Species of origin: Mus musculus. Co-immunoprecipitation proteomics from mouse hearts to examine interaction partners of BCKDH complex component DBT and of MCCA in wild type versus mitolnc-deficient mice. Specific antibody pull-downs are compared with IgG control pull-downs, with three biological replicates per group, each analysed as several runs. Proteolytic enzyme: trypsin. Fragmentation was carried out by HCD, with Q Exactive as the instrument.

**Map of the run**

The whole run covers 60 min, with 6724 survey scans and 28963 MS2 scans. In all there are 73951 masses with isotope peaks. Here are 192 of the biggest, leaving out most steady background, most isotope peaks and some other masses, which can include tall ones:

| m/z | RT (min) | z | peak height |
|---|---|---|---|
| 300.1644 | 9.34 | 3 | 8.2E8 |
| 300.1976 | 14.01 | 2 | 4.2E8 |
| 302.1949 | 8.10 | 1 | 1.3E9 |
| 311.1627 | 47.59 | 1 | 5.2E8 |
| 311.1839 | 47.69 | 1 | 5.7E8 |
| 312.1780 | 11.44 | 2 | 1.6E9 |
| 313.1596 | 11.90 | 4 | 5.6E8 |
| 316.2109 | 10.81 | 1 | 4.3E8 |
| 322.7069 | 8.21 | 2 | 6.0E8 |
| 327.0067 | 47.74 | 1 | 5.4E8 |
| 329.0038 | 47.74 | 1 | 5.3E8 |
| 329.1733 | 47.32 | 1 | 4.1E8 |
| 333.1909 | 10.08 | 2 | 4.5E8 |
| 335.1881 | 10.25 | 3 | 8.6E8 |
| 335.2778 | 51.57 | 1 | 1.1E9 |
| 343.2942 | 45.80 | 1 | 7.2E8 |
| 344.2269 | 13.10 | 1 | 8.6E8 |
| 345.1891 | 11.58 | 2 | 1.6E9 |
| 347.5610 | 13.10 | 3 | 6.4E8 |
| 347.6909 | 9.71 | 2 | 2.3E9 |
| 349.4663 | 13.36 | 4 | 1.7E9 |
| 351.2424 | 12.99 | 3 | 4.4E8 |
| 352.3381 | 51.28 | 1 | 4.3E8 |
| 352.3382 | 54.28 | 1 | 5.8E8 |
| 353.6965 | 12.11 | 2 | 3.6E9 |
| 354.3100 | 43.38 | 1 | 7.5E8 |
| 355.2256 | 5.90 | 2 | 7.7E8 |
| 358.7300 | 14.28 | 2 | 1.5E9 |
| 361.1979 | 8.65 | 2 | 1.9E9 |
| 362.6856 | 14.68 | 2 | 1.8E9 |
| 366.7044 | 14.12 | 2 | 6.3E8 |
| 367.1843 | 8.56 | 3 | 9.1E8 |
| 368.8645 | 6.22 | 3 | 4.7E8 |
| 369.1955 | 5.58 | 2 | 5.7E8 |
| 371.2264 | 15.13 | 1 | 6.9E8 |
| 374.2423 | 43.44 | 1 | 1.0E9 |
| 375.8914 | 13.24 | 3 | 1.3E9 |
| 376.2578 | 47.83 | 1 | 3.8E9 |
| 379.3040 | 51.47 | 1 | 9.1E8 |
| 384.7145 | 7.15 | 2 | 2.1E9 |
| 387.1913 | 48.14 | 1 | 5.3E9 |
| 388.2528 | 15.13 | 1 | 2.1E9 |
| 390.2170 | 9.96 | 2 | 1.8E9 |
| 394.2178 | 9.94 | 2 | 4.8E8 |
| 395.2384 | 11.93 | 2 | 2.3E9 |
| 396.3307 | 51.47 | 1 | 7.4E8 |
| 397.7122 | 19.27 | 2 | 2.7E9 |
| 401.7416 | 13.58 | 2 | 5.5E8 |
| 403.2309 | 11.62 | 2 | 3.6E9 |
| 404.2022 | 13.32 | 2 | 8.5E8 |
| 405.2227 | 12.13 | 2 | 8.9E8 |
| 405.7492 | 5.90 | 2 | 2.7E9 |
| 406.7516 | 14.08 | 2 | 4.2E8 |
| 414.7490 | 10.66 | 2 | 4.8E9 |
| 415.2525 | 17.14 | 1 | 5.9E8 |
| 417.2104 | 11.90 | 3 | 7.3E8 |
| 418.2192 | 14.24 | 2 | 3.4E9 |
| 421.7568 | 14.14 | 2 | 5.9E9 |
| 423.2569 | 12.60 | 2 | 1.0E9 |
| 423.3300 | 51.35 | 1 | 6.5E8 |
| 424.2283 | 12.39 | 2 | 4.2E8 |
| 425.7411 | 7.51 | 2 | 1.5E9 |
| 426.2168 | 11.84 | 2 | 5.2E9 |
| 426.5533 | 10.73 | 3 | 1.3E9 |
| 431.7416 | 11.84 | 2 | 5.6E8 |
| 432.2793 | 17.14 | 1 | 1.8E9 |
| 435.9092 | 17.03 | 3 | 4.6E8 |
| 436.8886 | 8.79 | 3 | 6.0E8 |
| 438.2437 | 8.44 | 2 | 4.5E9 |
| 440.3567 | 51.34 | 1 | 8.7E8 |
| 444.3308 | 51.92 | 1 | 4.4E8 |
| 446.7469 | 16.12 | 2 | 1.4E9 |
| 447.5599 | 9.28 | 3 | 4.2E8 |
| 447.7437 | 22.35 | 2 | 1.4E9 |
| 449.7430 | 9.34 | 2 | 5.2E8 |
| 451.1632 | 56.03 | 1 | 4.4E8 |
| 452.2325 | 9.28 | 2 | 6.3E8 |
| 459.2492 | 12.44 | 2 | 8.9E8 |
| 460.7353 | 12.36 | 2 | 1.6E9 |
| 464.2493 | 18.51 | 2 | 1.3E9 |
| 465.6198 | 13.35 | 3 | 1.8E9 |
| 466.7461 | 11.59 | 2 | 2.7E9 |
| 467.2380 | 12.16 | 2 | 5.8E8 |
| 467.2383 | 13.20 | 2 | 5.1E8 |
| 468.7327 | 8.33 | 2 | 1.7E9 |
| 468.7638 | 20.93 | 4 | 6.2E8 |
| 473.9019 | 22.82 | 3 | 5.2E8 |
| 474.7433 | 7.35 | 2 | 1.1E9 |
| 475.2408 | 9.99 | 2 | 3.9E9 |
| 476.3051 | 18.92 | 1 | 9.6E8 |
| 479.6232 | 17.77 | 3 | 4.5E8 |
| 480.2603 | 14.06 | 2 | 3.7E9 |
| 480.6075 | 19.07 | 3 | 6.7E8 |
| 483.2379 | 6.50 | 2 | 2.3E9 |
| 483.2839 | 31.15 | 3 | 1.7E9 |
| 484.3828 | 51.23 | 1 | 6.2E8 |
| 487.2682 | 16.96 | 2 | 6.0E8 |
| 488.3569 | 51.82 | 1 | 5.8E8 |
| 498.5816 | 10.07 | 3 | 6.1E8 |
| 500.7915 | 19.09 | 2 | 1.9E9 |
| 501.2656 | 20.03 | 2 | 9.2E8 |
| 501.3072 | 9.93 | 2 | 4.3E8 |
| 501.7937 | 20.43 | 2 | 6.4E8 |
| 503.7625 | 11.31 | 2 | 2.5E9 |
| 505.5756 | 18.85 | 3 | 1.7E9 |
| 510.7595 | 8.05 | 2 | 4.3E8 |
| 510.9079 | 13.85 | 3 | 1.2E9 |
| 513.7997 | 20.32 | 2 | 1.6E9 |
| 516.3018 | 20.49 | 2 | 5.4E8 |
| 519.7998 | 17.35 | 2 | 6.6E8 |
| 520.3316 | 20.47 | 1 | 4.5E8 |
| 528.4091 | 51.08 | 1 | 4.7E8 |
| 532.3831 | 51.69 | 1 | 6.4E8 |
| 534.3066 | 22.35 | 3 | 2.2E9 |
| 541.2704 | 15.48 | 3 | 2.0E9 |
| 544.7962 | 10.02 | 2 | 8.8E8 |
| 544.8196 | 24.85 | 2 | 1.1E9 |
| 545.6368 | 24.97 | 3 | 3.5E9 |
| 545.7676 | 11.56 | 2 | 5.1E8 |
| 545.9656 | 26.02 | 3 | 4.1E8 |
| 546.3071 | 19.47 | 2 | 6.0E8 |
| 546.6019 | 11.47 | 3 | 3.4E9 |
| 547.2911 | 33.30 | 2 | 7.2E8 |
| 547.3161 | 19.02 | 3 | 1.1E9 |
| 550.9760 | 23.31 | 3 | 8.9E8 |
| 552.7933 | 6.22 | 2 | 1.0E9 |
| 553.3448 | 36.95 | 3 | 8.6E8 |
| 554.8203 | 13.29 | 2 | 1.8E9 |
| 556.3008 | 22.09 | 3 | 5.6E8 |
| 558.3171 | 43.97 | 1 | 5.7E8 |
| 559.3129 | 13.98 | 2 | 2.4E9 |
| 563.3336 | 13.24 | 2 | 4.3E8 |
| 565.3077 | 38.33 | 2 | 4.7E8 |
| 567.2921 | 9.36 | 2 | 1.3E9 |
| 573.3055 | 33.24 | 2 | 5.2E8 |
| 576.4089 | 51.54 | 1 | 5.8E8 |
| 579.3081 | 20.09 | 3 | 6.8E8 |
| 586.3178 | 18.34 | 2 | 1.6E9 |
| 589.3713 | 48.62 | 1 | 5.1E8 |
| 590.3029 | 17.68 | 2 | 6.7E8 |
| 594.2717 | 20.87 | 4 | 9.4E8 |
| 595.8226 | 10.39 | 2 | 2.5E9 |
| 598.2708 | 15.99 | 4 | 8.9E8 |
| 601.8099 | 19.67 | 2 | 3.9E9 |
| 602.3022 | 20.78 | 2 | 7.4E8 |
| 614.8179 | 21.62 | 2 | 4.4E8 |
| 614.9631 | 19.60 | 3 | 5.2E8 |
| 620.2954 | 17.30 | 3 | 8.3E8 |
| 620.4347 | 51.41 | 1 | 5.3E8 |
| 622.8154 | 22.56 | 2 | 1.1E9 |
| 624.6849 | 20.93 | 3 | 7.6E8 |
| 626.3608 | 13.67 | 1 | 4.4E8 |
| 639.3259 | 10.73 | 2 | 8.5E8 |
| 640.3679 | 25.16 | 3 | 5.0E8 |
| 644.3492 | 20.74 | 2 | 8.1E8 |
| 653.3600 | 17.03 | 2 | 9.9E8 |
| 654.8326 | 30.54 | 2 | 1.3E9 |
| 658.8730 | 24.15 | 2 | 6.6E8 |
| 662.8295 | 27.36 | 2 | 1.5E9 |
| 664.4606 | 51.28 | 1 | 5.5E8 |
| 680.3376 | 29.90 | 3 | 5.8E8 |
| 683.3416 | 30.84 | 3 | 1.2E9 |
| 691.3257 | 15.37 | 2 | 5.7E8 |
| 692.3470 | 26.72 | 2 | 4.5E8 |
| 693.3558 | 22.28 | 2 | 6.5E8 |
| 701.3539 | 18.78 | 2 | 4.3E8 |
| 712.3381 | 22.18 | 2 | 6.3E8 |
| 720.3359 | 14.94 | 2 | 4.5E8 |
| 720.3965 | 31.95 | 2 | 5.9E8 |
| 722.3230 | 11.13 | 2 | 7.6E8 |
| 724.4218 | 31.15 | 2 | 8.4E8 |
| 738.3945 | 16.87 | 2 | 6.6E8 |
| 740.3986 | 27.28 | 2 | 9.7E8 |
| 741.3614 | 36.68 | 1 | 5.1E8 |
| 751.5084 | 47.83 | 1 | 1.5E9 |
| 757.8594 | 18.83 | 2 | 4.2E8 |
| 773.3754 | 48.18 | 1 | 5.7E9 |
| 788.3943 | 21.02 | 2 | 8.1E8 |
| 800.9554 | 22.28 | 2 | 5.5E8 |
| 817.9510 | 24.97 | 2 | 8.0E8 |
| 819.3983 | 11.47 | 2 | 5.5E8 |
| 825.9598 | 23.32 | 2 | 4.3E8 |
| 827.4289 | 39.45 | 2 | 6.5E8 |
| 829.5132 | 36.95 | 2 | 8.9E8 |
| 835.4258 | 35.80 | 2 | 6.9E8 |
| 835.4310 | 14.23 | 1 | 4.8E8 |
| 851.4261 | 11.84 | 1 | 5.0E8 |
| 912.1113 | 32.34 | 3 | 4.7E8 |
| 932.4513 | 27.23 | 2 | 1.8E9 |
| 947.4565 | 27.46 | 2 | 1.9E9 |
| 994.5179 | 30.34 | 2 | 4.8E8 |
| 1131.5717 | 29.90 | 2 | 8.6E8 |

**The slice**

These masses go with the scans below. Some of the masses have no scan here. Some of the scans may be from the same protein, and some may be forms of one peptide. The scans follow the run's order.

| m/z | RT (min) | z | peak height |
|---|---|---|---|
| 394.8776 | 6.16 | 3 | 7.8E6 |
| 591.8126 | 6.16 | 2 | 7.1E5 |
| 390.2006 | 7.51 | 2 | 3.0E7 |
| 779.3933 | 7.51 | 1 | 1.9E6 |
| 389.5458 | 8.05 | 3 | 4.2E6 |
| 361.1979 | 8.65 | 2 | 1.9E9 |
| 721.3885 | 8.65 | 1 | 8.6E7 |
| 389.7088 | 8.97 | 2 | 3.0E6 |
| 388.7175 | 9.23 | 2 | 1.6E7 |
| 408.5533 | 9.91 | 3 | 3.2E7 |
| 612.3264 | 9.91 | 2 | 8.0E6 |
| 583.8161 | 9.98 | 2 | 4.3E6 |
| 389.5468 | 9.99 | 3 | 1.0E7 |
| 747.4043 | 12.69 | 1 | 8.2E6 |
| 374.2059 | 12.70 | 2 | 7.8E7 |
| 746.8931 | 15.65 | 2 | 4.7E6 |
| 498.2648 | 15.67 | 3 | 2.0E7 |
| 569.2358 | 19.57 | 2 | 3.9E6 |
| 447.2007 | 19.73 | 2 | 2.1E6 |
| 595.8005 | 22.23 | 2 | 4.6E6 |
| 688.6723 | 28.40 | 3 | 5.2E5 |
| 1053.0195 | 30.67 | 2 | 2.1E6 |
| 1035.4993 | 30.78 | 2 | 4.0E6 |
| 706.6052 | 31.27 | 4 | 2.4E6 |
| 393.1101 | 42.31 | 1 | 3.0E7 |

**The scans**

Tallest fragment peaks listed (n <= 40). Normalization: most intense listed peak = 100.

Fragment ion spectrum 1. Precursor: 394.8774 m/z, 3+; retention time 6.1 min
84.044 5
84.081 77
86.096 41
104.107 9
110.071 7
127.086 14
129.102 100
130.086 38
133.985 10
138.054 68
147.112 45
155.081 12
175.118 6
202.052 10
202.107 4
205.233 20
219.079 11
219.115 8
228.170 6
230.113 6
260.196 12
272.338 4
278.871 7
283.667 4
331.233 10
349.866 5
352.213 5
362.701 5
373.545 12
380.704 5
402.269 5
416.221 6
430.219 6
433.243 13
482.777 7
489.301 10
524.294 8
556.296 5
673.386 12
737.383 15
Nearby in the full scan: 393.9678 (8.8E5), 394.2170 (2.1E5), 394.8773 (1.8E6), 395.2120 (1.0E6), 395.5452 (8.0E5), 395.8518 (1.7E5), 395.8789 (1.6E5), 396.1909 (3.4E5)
Proposed sequence: AM[+15.9949]VKTM[+15.9949]SAALK - 99%
Labelled peaks: 147.112 is y1; 260.196 is y2; 331.233 is y3; 402.269 is y4; 489.301 is y5; 737.383 is y7; 433.243 is y8++; 482.777 is y9++; 556.296 is y10++; 219.079 is b2; 129.102 is y1-H2O; 130.086 is y1-NH3; 673.386 is y7-CH4SO; 524.294 is y10-CH4SO++; 155.081 is b2-CH4SO; 373.545 is parent-CH4SO+++; 230.113 is internal SAA; 84.081 is imm. K-NH3; 86.096 is imm. L/I

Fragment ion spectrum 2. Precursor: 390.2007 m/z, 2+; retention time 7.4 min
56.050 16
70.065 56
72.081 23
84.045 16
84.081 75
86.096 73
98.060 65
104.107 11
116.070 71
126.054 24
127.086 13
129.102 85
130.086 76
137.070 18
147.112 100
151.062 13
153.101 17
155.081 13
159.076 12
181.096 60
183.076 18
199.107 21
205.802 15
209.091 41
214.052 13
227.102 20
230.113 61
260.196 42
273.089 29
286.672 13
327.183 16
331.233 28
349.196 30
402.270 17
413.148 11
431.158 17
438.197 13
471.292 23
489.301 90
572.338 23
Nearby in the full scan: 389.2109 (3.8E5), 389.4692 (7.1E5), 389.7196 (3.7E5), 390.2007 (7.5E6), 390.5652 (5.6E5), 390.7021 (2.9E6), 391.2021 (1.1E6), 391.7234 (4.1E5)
Compared with scan 1, the neutral mass is about 403.22 Da lighter. The peaks in common include scan 1's y1, y2, y3, y4 and y5.
Proposed sequence: [+42.0106]-TM[+15.9949]SAALK - 90%
Labelled peaks: 147.112 is y1; 260.196 is y2; 331.233 is y3; 402.270 is y4; 489.301 is y5; 129.102 is y1-H2O; 130.086 is y1-NH3; 471.292 is y5-H2O; 572.338 is y6-CH4SO; 227.102 is b2-CH4SO; 273.089 is b2-H2O; 431.158 is b4-H2O; 116.070 is a1; 159.076 is internal SA; 230.113 is internal SAA; 84.081 is imm. K-NH3; 86.096 is imm. L/I

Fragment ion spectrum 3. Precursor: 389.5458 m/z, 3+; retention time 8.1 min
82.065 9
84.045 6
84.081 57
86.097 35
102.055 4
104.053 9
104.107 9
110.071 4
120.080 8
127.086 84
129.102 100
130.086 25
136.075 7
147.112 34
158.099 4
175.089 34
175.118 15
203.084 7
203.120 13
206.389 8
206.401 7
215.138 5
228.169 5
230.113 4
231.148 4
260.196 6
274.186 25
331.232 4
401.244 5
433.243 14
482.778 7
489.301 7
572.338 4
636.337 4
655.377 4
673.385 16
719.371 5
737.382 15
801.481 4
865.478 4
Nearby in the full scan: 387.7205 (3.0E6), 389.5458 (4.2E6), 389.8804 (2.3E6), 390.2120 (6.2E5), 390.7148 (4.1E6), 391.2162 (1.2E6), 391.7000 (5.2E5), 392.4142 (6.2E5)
Compared with scan 1, this peptide measures about 15.99 Da lighter. Recurring here: that scan's y1, y2, y3, y5, y7, y8++ and y9++. Shifted by that mass: scan 1's b2 to 203.084.
Proposed sequence: AMVKTM[+15.9949]SAALK - 99%
Labelled peaks: 147.112 is y1; 260.196 is y2; 331.232 is y3; 489.301 is y5; 636.337 is y6; 737.382 is y7; 865.478 is y8; 433.243 is y8++; 482.778 is y9++; 203.084 is b2; 129.102 is y1-H2O; 130.086 is y1-NH3; 572.338 is y6-CH4SO; 673.385 is y7-CH4SO; 719.371 is y7-H2O; 801.481 is y8-CH4SO; 401.244 is y8-CH4SO++; 175.089 is a2; 230.113 is internal SAA; 84.081 is imm. K-NH3; 86.097 is imm. L/I; 104.053 is imm. M

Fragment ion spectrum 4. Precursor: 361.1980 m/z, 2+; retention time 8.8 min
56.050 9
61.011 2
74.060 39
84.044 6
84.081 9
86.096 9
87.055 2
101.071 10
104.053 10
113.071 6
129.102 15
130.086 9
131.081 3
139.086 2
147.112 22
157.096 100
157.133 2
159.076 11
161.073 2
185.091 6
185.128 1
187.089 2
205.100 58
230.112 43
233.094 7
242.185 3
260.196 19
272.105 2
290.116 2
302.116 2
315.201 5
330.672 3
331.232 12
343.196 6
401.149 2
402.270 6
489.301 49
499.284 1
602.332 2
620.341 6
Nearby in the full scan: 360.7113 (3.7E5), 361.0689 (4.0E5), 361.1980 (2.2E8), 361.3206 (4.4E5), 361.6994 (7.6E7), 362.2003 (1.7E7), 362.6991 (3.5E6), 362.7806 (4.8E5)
Compared with scan 2, the neutral mass is about 58.01 Da lighter. Shared peaks include scan 2's y1, y2, y3, y4 and y5.
Proposed sequence: TMSAALK - 99%
Labelled peaks: 147.112 is y1; 260.196 is y2; 331.232 is y3; 402.270 is y4; 489.301 is y5; 620.341 is y6; 233.094 is b2; 129.102 is y1-H2O; 130.086 is y1-NH3; 242.185 is y2-H2O; 602.332 is y6-H2O; 302.116 is b3-H2O; 74.060 is a1; 205.100 is a2; 131.081 is internal SA-CO; 157.133 is internal AL-CO; 159.076 is internal SA; 185.128 is internal AL; 230.112 is internal SAA; 272.105 is internal MSA-H2O; 290.116 is internal MSA; 343.196 is internal SAAL; 84.081 is imm. K-NH3; 86.096 is imm. L/I; 104.053 is imm. M

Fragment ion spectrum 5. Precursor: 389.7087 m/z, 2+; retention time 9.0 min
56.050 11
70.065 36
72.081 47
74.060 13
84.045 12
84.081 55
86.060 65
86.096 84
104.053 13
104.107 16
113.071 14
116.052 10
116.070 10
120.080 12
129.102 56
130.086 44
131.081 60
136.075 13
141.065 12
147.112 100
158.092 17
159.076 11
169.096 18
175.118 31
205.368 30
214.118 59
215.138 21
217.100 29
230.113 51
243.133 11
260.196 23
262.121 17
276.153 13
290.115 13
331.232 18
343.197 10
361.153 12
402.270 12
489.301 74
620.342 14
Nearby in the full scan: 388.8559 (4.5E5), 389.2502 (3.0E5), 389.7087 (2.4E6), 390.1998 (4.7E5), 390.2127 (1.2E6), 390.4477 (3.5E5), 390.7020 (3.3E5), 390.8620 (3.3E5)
Relative to scan 4, the neutral mass is about 57.02 Da heavier. Recurring here: scan 4's y1, y2, y3, y4, y5 and y6. Shifted by that mass: that scan's b2 to 290.115.
Proposed sequence: [+57.0215]-TMSAALK - 85%
Labelled peaks: 147.112 is y1; 260.196 is y2; 331.232 is y3; 402.270 is y4; 489.301 is y5; 620.342 is y6; 159.076 is b1; 290.115 is b2; 129.102 is y1-H2O; 130.086 is y1-NH3; 131.081 is a1; 262.121 is a2; 230.113 is internal SAA; 343.197 is internal SAAL; 361.153 is internal MSAA; 74.060 is imm. T; 84.081 is imm. K-NH3; 86.096 is imm. L/I; 104.053 is imm. M

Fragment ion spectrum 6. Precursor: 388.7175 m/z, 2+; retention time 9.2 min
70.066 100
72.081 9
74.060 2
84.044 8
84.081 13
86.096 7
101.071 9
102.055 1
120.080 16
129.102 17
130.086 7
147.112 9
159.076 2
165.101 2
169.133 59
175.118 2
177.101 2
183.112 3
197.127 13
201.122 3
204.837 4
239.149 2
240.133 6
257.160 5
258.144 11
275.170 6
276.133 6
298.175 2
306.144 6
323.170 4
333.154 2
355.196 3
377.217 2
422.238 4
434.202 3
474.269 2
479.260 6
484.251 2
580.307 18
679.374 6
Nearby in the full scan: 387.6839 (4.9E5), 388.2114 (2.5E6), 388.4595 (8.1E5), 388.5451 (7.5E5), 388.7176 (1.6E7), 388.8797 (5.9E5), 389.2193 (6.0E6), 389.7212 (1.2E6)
Proposed sequence: PVTGFQK - 99%
Labelled peaks: 147.112 is y1; 275.170 is y2; 422.238 is y3; 479.260 is y4; 240.133 is y4++; 580.307 is y5; 679.374 is y6; 197.127 is b2; 298.175 is b3; 355.196 is b4; 129.102 is y1-H2O; 130.086 is y1-NH3; 257.160 is y2-H2O; 258.144 is y2-NH3; 484.251 is b5-H2O; 169.133 is a2; 159.076 is internal TG; 183.112 is internal VT-H2O; 201.122 is internal VT; 276.133 is internal FQ; 306.144 is internal TGF; 333.154 is internal GFQ; 434.202 is internal TGFQ; 70.066 is imm. P; 72.081 is imm. V; 74.060 is imm. T; 84.044 is imm. Q-NH3; 84.081 is imm. K-NH3; 101.071 is imm. Q; 120.080 is imm. F

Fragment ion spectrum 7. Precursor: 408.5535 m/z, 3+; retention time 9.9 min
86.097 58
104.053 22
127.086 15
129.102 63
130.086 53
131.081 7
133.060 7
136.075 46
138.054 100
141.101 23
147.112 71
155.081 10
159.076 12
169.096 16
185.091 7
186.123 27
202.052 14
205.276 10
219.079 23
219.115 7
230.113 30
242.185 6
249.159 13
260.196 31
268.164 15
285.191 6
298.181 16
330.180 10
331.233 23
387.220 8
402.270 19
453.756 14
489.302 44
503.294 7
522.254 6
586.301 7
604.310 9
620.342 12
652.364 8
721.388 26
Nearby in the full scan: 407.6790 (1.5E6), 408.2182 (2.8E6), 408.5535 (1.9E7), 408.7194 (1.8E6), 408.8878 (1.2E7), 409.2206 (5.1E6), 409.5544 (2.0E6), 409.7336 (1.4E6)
Against scan 1, the neutral mass is about 41.03 Da heavier. Recurring here: that scan's b2, y1, y2, y3, y4 and y5. Shifted by that mass, divided by the ion's charge: scan 1's y8++ to 453.756, y9++ to 503.294.
Proposed sequence: AM[+15.9949]VK[+57.0215]TMSAALK - 90%
Labelled peaks: 147.112 is y1; 260.196 is y2; 331.233 is y3; 402.270 is y4; 489.302 is y5; 620.342 is y6; 721.388 is y7; 453.756 is y8++; 503.294 is y9++; 219.079 is b2; 604.310 is b5; 129.102 is y1-H2O; 130.086 is y1-NH3; 242.185 is y2-H2O; 155.081 is b2-CH4SO; 586.301 is b5-H2O; 387.220 is parent-CH4SO+++; 131.081 is internal SA-CO; 159.076 is internal SA; 230.113 is internal SAA; 285.191 is internal VK[+57.0215]; 86.097 is imm. L/I; 104.053 is imm. M

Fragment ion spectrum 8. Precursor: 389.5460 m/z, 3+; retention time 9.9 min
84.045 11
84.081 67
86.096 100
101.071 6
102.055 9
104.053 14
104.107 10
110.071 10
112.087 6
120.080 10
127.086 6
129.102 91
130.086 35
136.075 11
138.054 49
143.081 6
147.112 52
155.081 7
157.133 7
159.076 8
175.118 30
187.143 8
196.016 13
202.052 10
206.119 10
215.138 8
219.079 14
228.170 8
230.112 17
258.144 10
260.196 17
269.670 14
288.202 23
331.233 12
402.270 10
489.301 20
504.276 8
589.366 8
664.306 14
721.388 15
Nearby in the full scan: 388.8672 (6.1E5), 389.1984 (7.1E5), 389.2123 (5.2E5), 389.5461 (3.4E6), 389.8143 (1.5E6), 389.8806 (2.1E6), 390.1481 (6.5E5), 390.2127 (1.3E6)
Same precursor as scan 3, but 2 min later. A modification may sit on another residue here, which would move the fragments between the two sites. The peaks in common include that scan's y1, y2, y3 and y5.
Proposed sequence: AM[+15.9949]VKTMSAALK - 99%
Labelled peaks: 147.112 is y1; 260.196 is y2; 331.233 is y3; 402.270 is y4; 489.301 is y5; 721.388 is y7; 219.079 is b2; 129.102 is y1-H2O; 130.086 is y1-NH3; 155.081 is b2-CH4SO; 230.112 is internal SAA; 84.081 is imm. K-NH3; 86.096 is imm. L/I; 104.053 is imm. M

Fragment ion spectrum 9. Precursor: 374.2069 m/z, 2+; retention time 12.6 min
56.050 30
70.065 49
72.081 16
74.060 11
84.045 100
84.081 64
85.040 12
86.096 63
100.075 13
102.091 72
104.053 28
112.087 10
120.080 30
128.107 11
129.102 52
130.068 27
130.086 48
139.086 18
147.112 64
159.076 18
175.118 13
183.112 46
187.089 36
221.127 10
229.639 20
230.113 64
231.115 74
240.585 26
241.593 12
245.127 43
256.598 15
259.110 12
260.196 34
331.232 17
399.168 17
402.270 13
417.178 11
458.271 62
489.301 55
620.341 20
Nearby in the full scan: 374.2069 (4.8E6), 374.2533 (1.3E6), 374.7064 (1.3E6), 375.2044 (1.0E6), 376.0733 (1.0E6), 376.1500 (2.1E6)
Compared with scan 4, this peptide measures about 26.02 Da heavier. The peaks in common include scan 4's y1, y2, y3, y4, y5 and y6. Shifted by that mass: scan 4's b2 to 259.110.
Proposed sequence: [+26.0157]-TMSAALK - 85%
Labelled peaks: 147.112 is y1; 260.196 is y2; 331.232 is y3; 402.270 is y4; 489.301 is y5; 620.341 is y6; 259.110 is b2; 417.178 is b4; 129.102 is y1-H2O; 130.086 is y1-NH3; 399.168 is b4-H2O; 100.075 is a1; 231.115 is a2; 230.113 is internal SAA; 74.060 is imm. T; 84.081 is imm. K-NH3; 86.096 is imm. L/I; 104.053 is imm. M

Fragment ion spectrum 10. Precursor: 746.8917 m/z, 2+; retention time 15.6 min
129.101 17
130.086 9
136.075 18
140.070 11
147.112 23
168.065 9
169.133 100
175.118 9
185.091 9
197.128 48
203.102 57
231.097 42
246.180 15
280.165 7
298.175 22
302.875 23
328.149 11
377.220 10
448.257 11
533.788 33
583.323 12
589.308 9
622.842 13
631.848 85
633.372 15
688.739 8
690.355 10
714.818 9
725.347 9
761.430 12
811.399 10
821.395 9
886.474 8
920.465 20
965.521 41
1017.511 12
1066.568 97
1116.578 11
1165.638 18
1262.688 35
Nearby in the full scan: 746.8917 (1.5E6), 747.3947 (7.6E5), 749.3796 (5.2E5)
Proposed sequence: TEPVTGFQK[+57.0215]AMVK - 90%
Labelled peaks: 147.112 is y1; 246.180 is y2; 377.220 is y3; 448.257 is y4; 633.372 is y5; 761.430 is y6; 965.521 is y8; 1066.568 is y9; 533.788 is y9++; 1165.638 is y10; 583.323 is y10++; 1262.688 is y11; 631.848 is y11++; 231.097 is b2; 328.149 is b3; 129.101 is y1-H2O; 130.086 is y1-NH3; 622.842 is y11-H2O++; 203.102 is a2; 169.133 is internal PV-CO; 197.128 is internal PV; 280.165 is internal PVT-H2O; 298.175 is internal PVT

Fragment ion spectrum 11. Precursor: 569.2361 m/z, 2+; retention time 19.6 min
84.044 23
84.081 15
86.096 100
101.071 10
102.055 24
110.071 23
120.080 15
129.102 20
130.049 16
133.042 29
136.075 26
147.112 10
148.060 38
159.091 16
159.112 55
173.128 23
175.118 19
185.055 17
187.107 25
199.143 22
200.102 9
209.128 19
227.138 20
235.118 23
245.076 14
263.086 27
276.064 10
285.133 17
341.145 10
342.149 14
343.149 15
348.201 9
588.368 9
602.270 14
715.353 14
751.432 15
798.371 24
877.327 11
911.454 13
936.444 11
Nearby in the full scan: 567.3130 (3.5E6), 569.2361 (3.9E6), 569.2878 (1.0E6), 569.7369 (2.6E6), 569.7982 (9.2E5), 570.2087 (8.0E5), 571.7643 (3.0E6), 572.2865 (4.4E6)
Proposed sequence: IPHFGYC[+57.0215]DE - 98%
Labelled peaks: 148.060 is y1; 263.086 is y2; 348.201 is b3; 715.353 is b6; 130.049 is y1-H2O; 245.076 is y2-H2O; 602.270 is internal PHFGY; 84.044 is imm. E-H2O; 86.096 is imm. L/I; 102.055 is imm. E; 110.071 is imm. H; 120.080 is imm. F; 133.042 is imm. C(cam); 136.075 is imm. Y

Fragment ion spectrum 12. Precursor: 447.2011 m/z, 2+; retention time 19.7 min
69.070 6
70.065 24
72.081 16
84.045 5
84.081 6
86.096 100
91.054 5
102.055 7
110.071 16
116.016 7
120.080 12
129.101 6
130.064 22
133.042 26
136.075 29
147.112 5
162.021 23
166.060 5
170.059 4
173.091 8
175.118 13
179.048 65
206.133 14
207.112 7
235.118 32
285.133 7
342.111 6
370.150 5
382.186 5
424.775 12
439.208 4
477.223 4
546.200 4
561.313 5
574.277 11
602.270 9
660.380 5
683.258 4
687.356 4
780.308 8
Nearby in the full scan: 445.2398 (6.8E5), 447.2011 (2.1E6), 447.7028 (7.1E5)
Proposed sequence: IPHFGYC[+57.0215] - 98%
Labelled peaks: 179.048 is y1; 342.111 is y2; 546.200 is y4; 683.258 is y5; 780.308 is y6; 235.118 is internal PH; 285.133 is internal HF; 382.186 is internal PHF; 439.208 is internal PHFG; 602.270 is internal PHFGY; 70.065 is imm. P; 86.096 is imm. L/I; 110.071 is imm. H; 120.080 is imm. F; 133.042 is imm. C(cam); 136.075 is imm. Y

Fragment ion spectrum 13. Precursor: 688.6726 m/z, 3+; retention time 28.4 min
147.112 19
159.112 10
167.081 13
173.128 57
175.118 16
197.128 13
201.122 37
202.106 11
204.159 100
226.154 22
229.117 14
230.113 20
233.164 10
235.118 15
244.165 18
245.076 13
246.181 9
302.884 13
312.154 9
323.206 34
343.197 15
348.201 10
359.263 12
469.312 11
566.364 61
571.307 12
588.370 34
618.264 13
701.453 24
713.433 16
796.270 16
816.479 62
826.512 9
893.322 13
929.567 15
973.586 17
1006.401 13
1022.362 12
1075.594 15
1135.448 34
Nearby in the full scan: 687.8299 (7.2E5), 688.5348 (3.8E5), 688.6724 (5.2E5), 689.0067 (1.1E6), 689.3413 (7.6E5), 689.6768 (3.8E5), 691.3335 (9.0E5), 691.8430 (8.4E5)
Proposed sequence: IP[+15.9949]HFGYC[+57.0215]DEIDLTQLVK - 40%; alternatively IPH[+15.9949]FGYC[+57.0215]DEIDLTQLVK - 10%
Labelled peaks under the best match: 147.112 is y1; 246.181 is y2; 359.263 is y3; 244.165 is y4++; 588.370 is y5; 701.453 is y6; 816.479 is y7; 929.567 is y8; 1006.401 is b8; 1135.448 is b9; 469.312 is y4-H2O; 343.197 is internal LTQ; 618.264 is internal P[+15.9949]HFGY

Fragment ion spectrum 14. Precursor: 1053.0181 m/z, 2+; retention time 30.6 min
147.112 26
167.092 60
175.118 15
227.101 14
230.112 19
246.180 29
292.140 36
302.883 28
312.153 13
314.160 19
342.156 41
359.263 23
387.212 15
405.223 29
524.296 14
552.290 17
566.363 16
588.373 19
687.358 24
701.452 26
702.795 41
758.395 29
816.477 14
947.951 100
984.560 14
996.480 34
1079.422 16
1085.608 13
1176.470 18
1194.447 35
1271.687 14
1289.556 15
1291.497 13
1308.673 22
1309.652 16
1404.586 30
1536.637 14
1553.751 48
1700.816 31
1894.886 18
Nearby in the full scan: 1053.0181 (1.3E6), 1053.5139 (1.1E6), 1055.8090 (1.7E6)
Proposed sequence: unidentified

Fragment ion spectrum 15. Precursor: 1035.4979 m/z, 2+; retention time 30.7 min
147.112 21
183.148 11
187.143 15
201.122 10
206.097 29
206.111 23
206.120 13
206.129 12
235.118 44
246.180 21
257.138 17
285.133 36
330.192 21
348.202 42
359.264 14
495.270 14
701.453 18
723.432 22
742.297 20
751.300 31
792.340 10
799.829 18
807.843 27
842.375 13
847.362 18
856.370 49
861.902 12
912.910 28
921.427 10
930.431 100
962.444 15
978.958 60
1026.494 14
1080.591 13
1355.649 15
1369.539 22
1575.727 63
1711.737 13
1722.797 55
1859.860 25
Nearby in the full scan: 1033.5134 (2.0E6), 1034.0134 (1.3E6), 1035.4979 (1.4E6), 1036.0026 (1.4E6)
Relative to scan 12, this peptide measures about 1176.59 Da heavier. Shifted by that mass: that scan's y1 to 1355.649 (y11 here), y4 to 1722.797 (y14 here), y5 to 1859.860 (y15 here).
Proposed sequence: IPHFGYC[+57.0215]DEIDLTQLVK + a sodium ion in place of a proton (+21.982 Da) (site open) - 90%
Labelled peaks: 147.112 is y1; 246.180 is y2; 359.264 is y3; 701.453 is y6; 1080.591 is y9; 1355.649 is y11; 1575.727 is y13; 1722.797 is y14; 861.902 is y14++; 1859.860 is y15; 930.431 is y15++; 978.958 is y16++; 348.202 is b3; 495.270 is b4; 1369.539 is b11; 792.340 is b13++; 1711.737 is b14; 856.370 is b14++; 912.910 is b15++; 962.444 is b16++; 921.427 is y15-H2O++; 330.192 is b3-H2O; 847.362 is b14-H2O++; 183.148 is a2; 1026.494 is parent-H2O++; 235.118 is internal PH; 257.138 is internal HF-CO; 285.133 is internal HF

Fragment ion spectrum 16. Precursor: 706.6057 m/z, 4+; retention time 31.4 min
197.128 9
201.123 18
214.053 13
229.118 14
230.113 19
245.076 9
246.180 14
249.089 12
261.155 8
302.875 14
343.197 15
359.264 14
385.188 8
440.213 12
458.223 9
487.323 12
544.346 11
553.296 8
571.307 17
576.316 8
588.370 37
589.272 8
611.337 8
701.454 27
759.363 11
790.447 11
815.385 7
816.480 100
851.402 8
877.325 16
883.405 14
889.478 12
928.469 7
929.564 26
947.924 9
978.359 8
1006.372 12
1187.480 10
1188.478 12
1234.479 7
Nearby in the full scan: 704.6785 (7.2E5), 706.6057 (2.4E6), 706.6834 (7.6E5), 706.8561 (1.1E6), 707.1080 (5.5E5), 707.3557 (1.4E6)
Proposed sequence: TM[+15.9949]SAALK[+57.0215]IPHFGYC[+57.0215]DEIDLTQLVK - 35%
Labelled peaks: 246.180 is y2; 359.264 is y3; 487.323 is y4; 588.370 is y5; 701.454 is y6; 816.480 is y7; 929.564 is y8; 249.089 is b2; 889.478 is b8; 883.405 is b15++; 589.272 is b15+++; 947.924 is b16++; 759.363 is b7-NH3; 553.296 is b10-H2O++; 201.123 is internal ID-CO; 229.118 is internal ID; 230.113 is internal TQ; 245.076 is internal DE; 343.197 is internal LTQ; 458.223 is internal DLTQ

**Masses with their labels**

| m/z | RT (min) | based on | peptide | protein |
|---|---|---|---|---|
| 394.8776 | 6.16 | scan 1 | AM[+15.9949]VKTM[+15.9949]SAALK | Dbt |
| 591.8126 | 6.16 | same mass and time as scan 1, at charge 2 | AM[+15.9949]VKTM[+15.9949]SAALK | Dbt |
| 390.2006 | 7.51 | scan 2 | [+42.0106]-TM[+15.9949]SAALK | Dbt |
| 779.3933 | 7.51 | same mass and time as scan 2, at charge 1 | [+42.0106]-TM[+15.9949]SAALK | Dbt |
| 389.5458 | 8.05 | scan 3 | AMVKTM[+15.9949]SAALK | Dbt |
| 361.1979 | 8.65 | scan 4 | TMSAALK | Dbt |
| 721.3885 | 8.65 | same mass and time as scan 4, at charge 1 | TMSAALK | Dbt |
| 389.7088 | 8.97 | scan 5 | [+57.0215]-TMSAALK | Dbt |
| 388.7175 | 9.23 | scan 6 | PVTGFQK | Dbt |
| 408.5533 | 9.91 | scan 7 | AM[+15.9949]VK[+57.0215]TMSAALK | Dbt |
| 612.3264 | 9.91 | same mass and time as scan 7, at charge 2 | AM[+15.9949]VK[+57.0215]TMSAALK | Dbt |
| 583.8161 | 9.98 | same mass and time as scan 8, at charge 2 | AM[+15.9949]VKTMSAALK | Dbt |
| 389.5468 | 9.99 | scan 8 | AM[+15.9949]VKTMSAALK | Dbt |
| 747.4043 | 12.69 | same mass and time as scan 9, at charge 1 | [+26.0157]-TMSAALK | Dbt |
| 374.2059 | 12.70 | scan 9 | [+26.0157]-TMSAALK | Dbt |
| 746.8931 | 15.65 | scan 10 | TEPVTGFQK[+57.0215]AMVK | Dbt |
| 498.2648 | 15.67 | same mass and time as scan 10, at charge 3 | TEPVTGFQK[+57.0215]AMVK | Dbt |
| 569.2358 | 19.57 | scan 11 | IPHFGYC[+57.0215]DE | Dbt |
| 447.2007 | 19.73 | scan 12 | IPHFGYC[+57.0215] | Dbt |
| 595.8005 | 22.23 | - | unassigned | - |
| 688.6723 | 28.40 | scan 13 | IP[+15.9949]HFGYC[+57.0215]DEIDLTQLVK (only a guess) | Dbt, if the peptide is right |
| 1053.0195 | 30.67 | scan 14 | unassigned | - |
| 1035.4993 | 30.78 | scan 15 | IPHFGYC[+57.0215]DEIDLTQLVK plus a sodium ion in place of a proton (+21.982 Da), site not determined | Dbt |
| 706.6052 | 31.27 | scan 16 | TM[+15.9949]SAALK[+57.0215]IPHFGYC[+57.0215]DEIDLTQLVK (only a guess) | Dbt, if the peptide is right |
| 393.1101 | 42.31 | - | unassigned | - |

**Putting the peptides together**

- Scans 1, 2, 3, 4, 5, 6, 7, 8, 9, 10, 11, 12 and 15: 7 peptides of Lipoamide acyltransferase component of branched-chain alpha-keto acid dehydrogenase complex, mitochondrial (Dbt, P53395). These scans cover residues 253-289 of its 482 residues. Scans 13 and 16 may belong here too.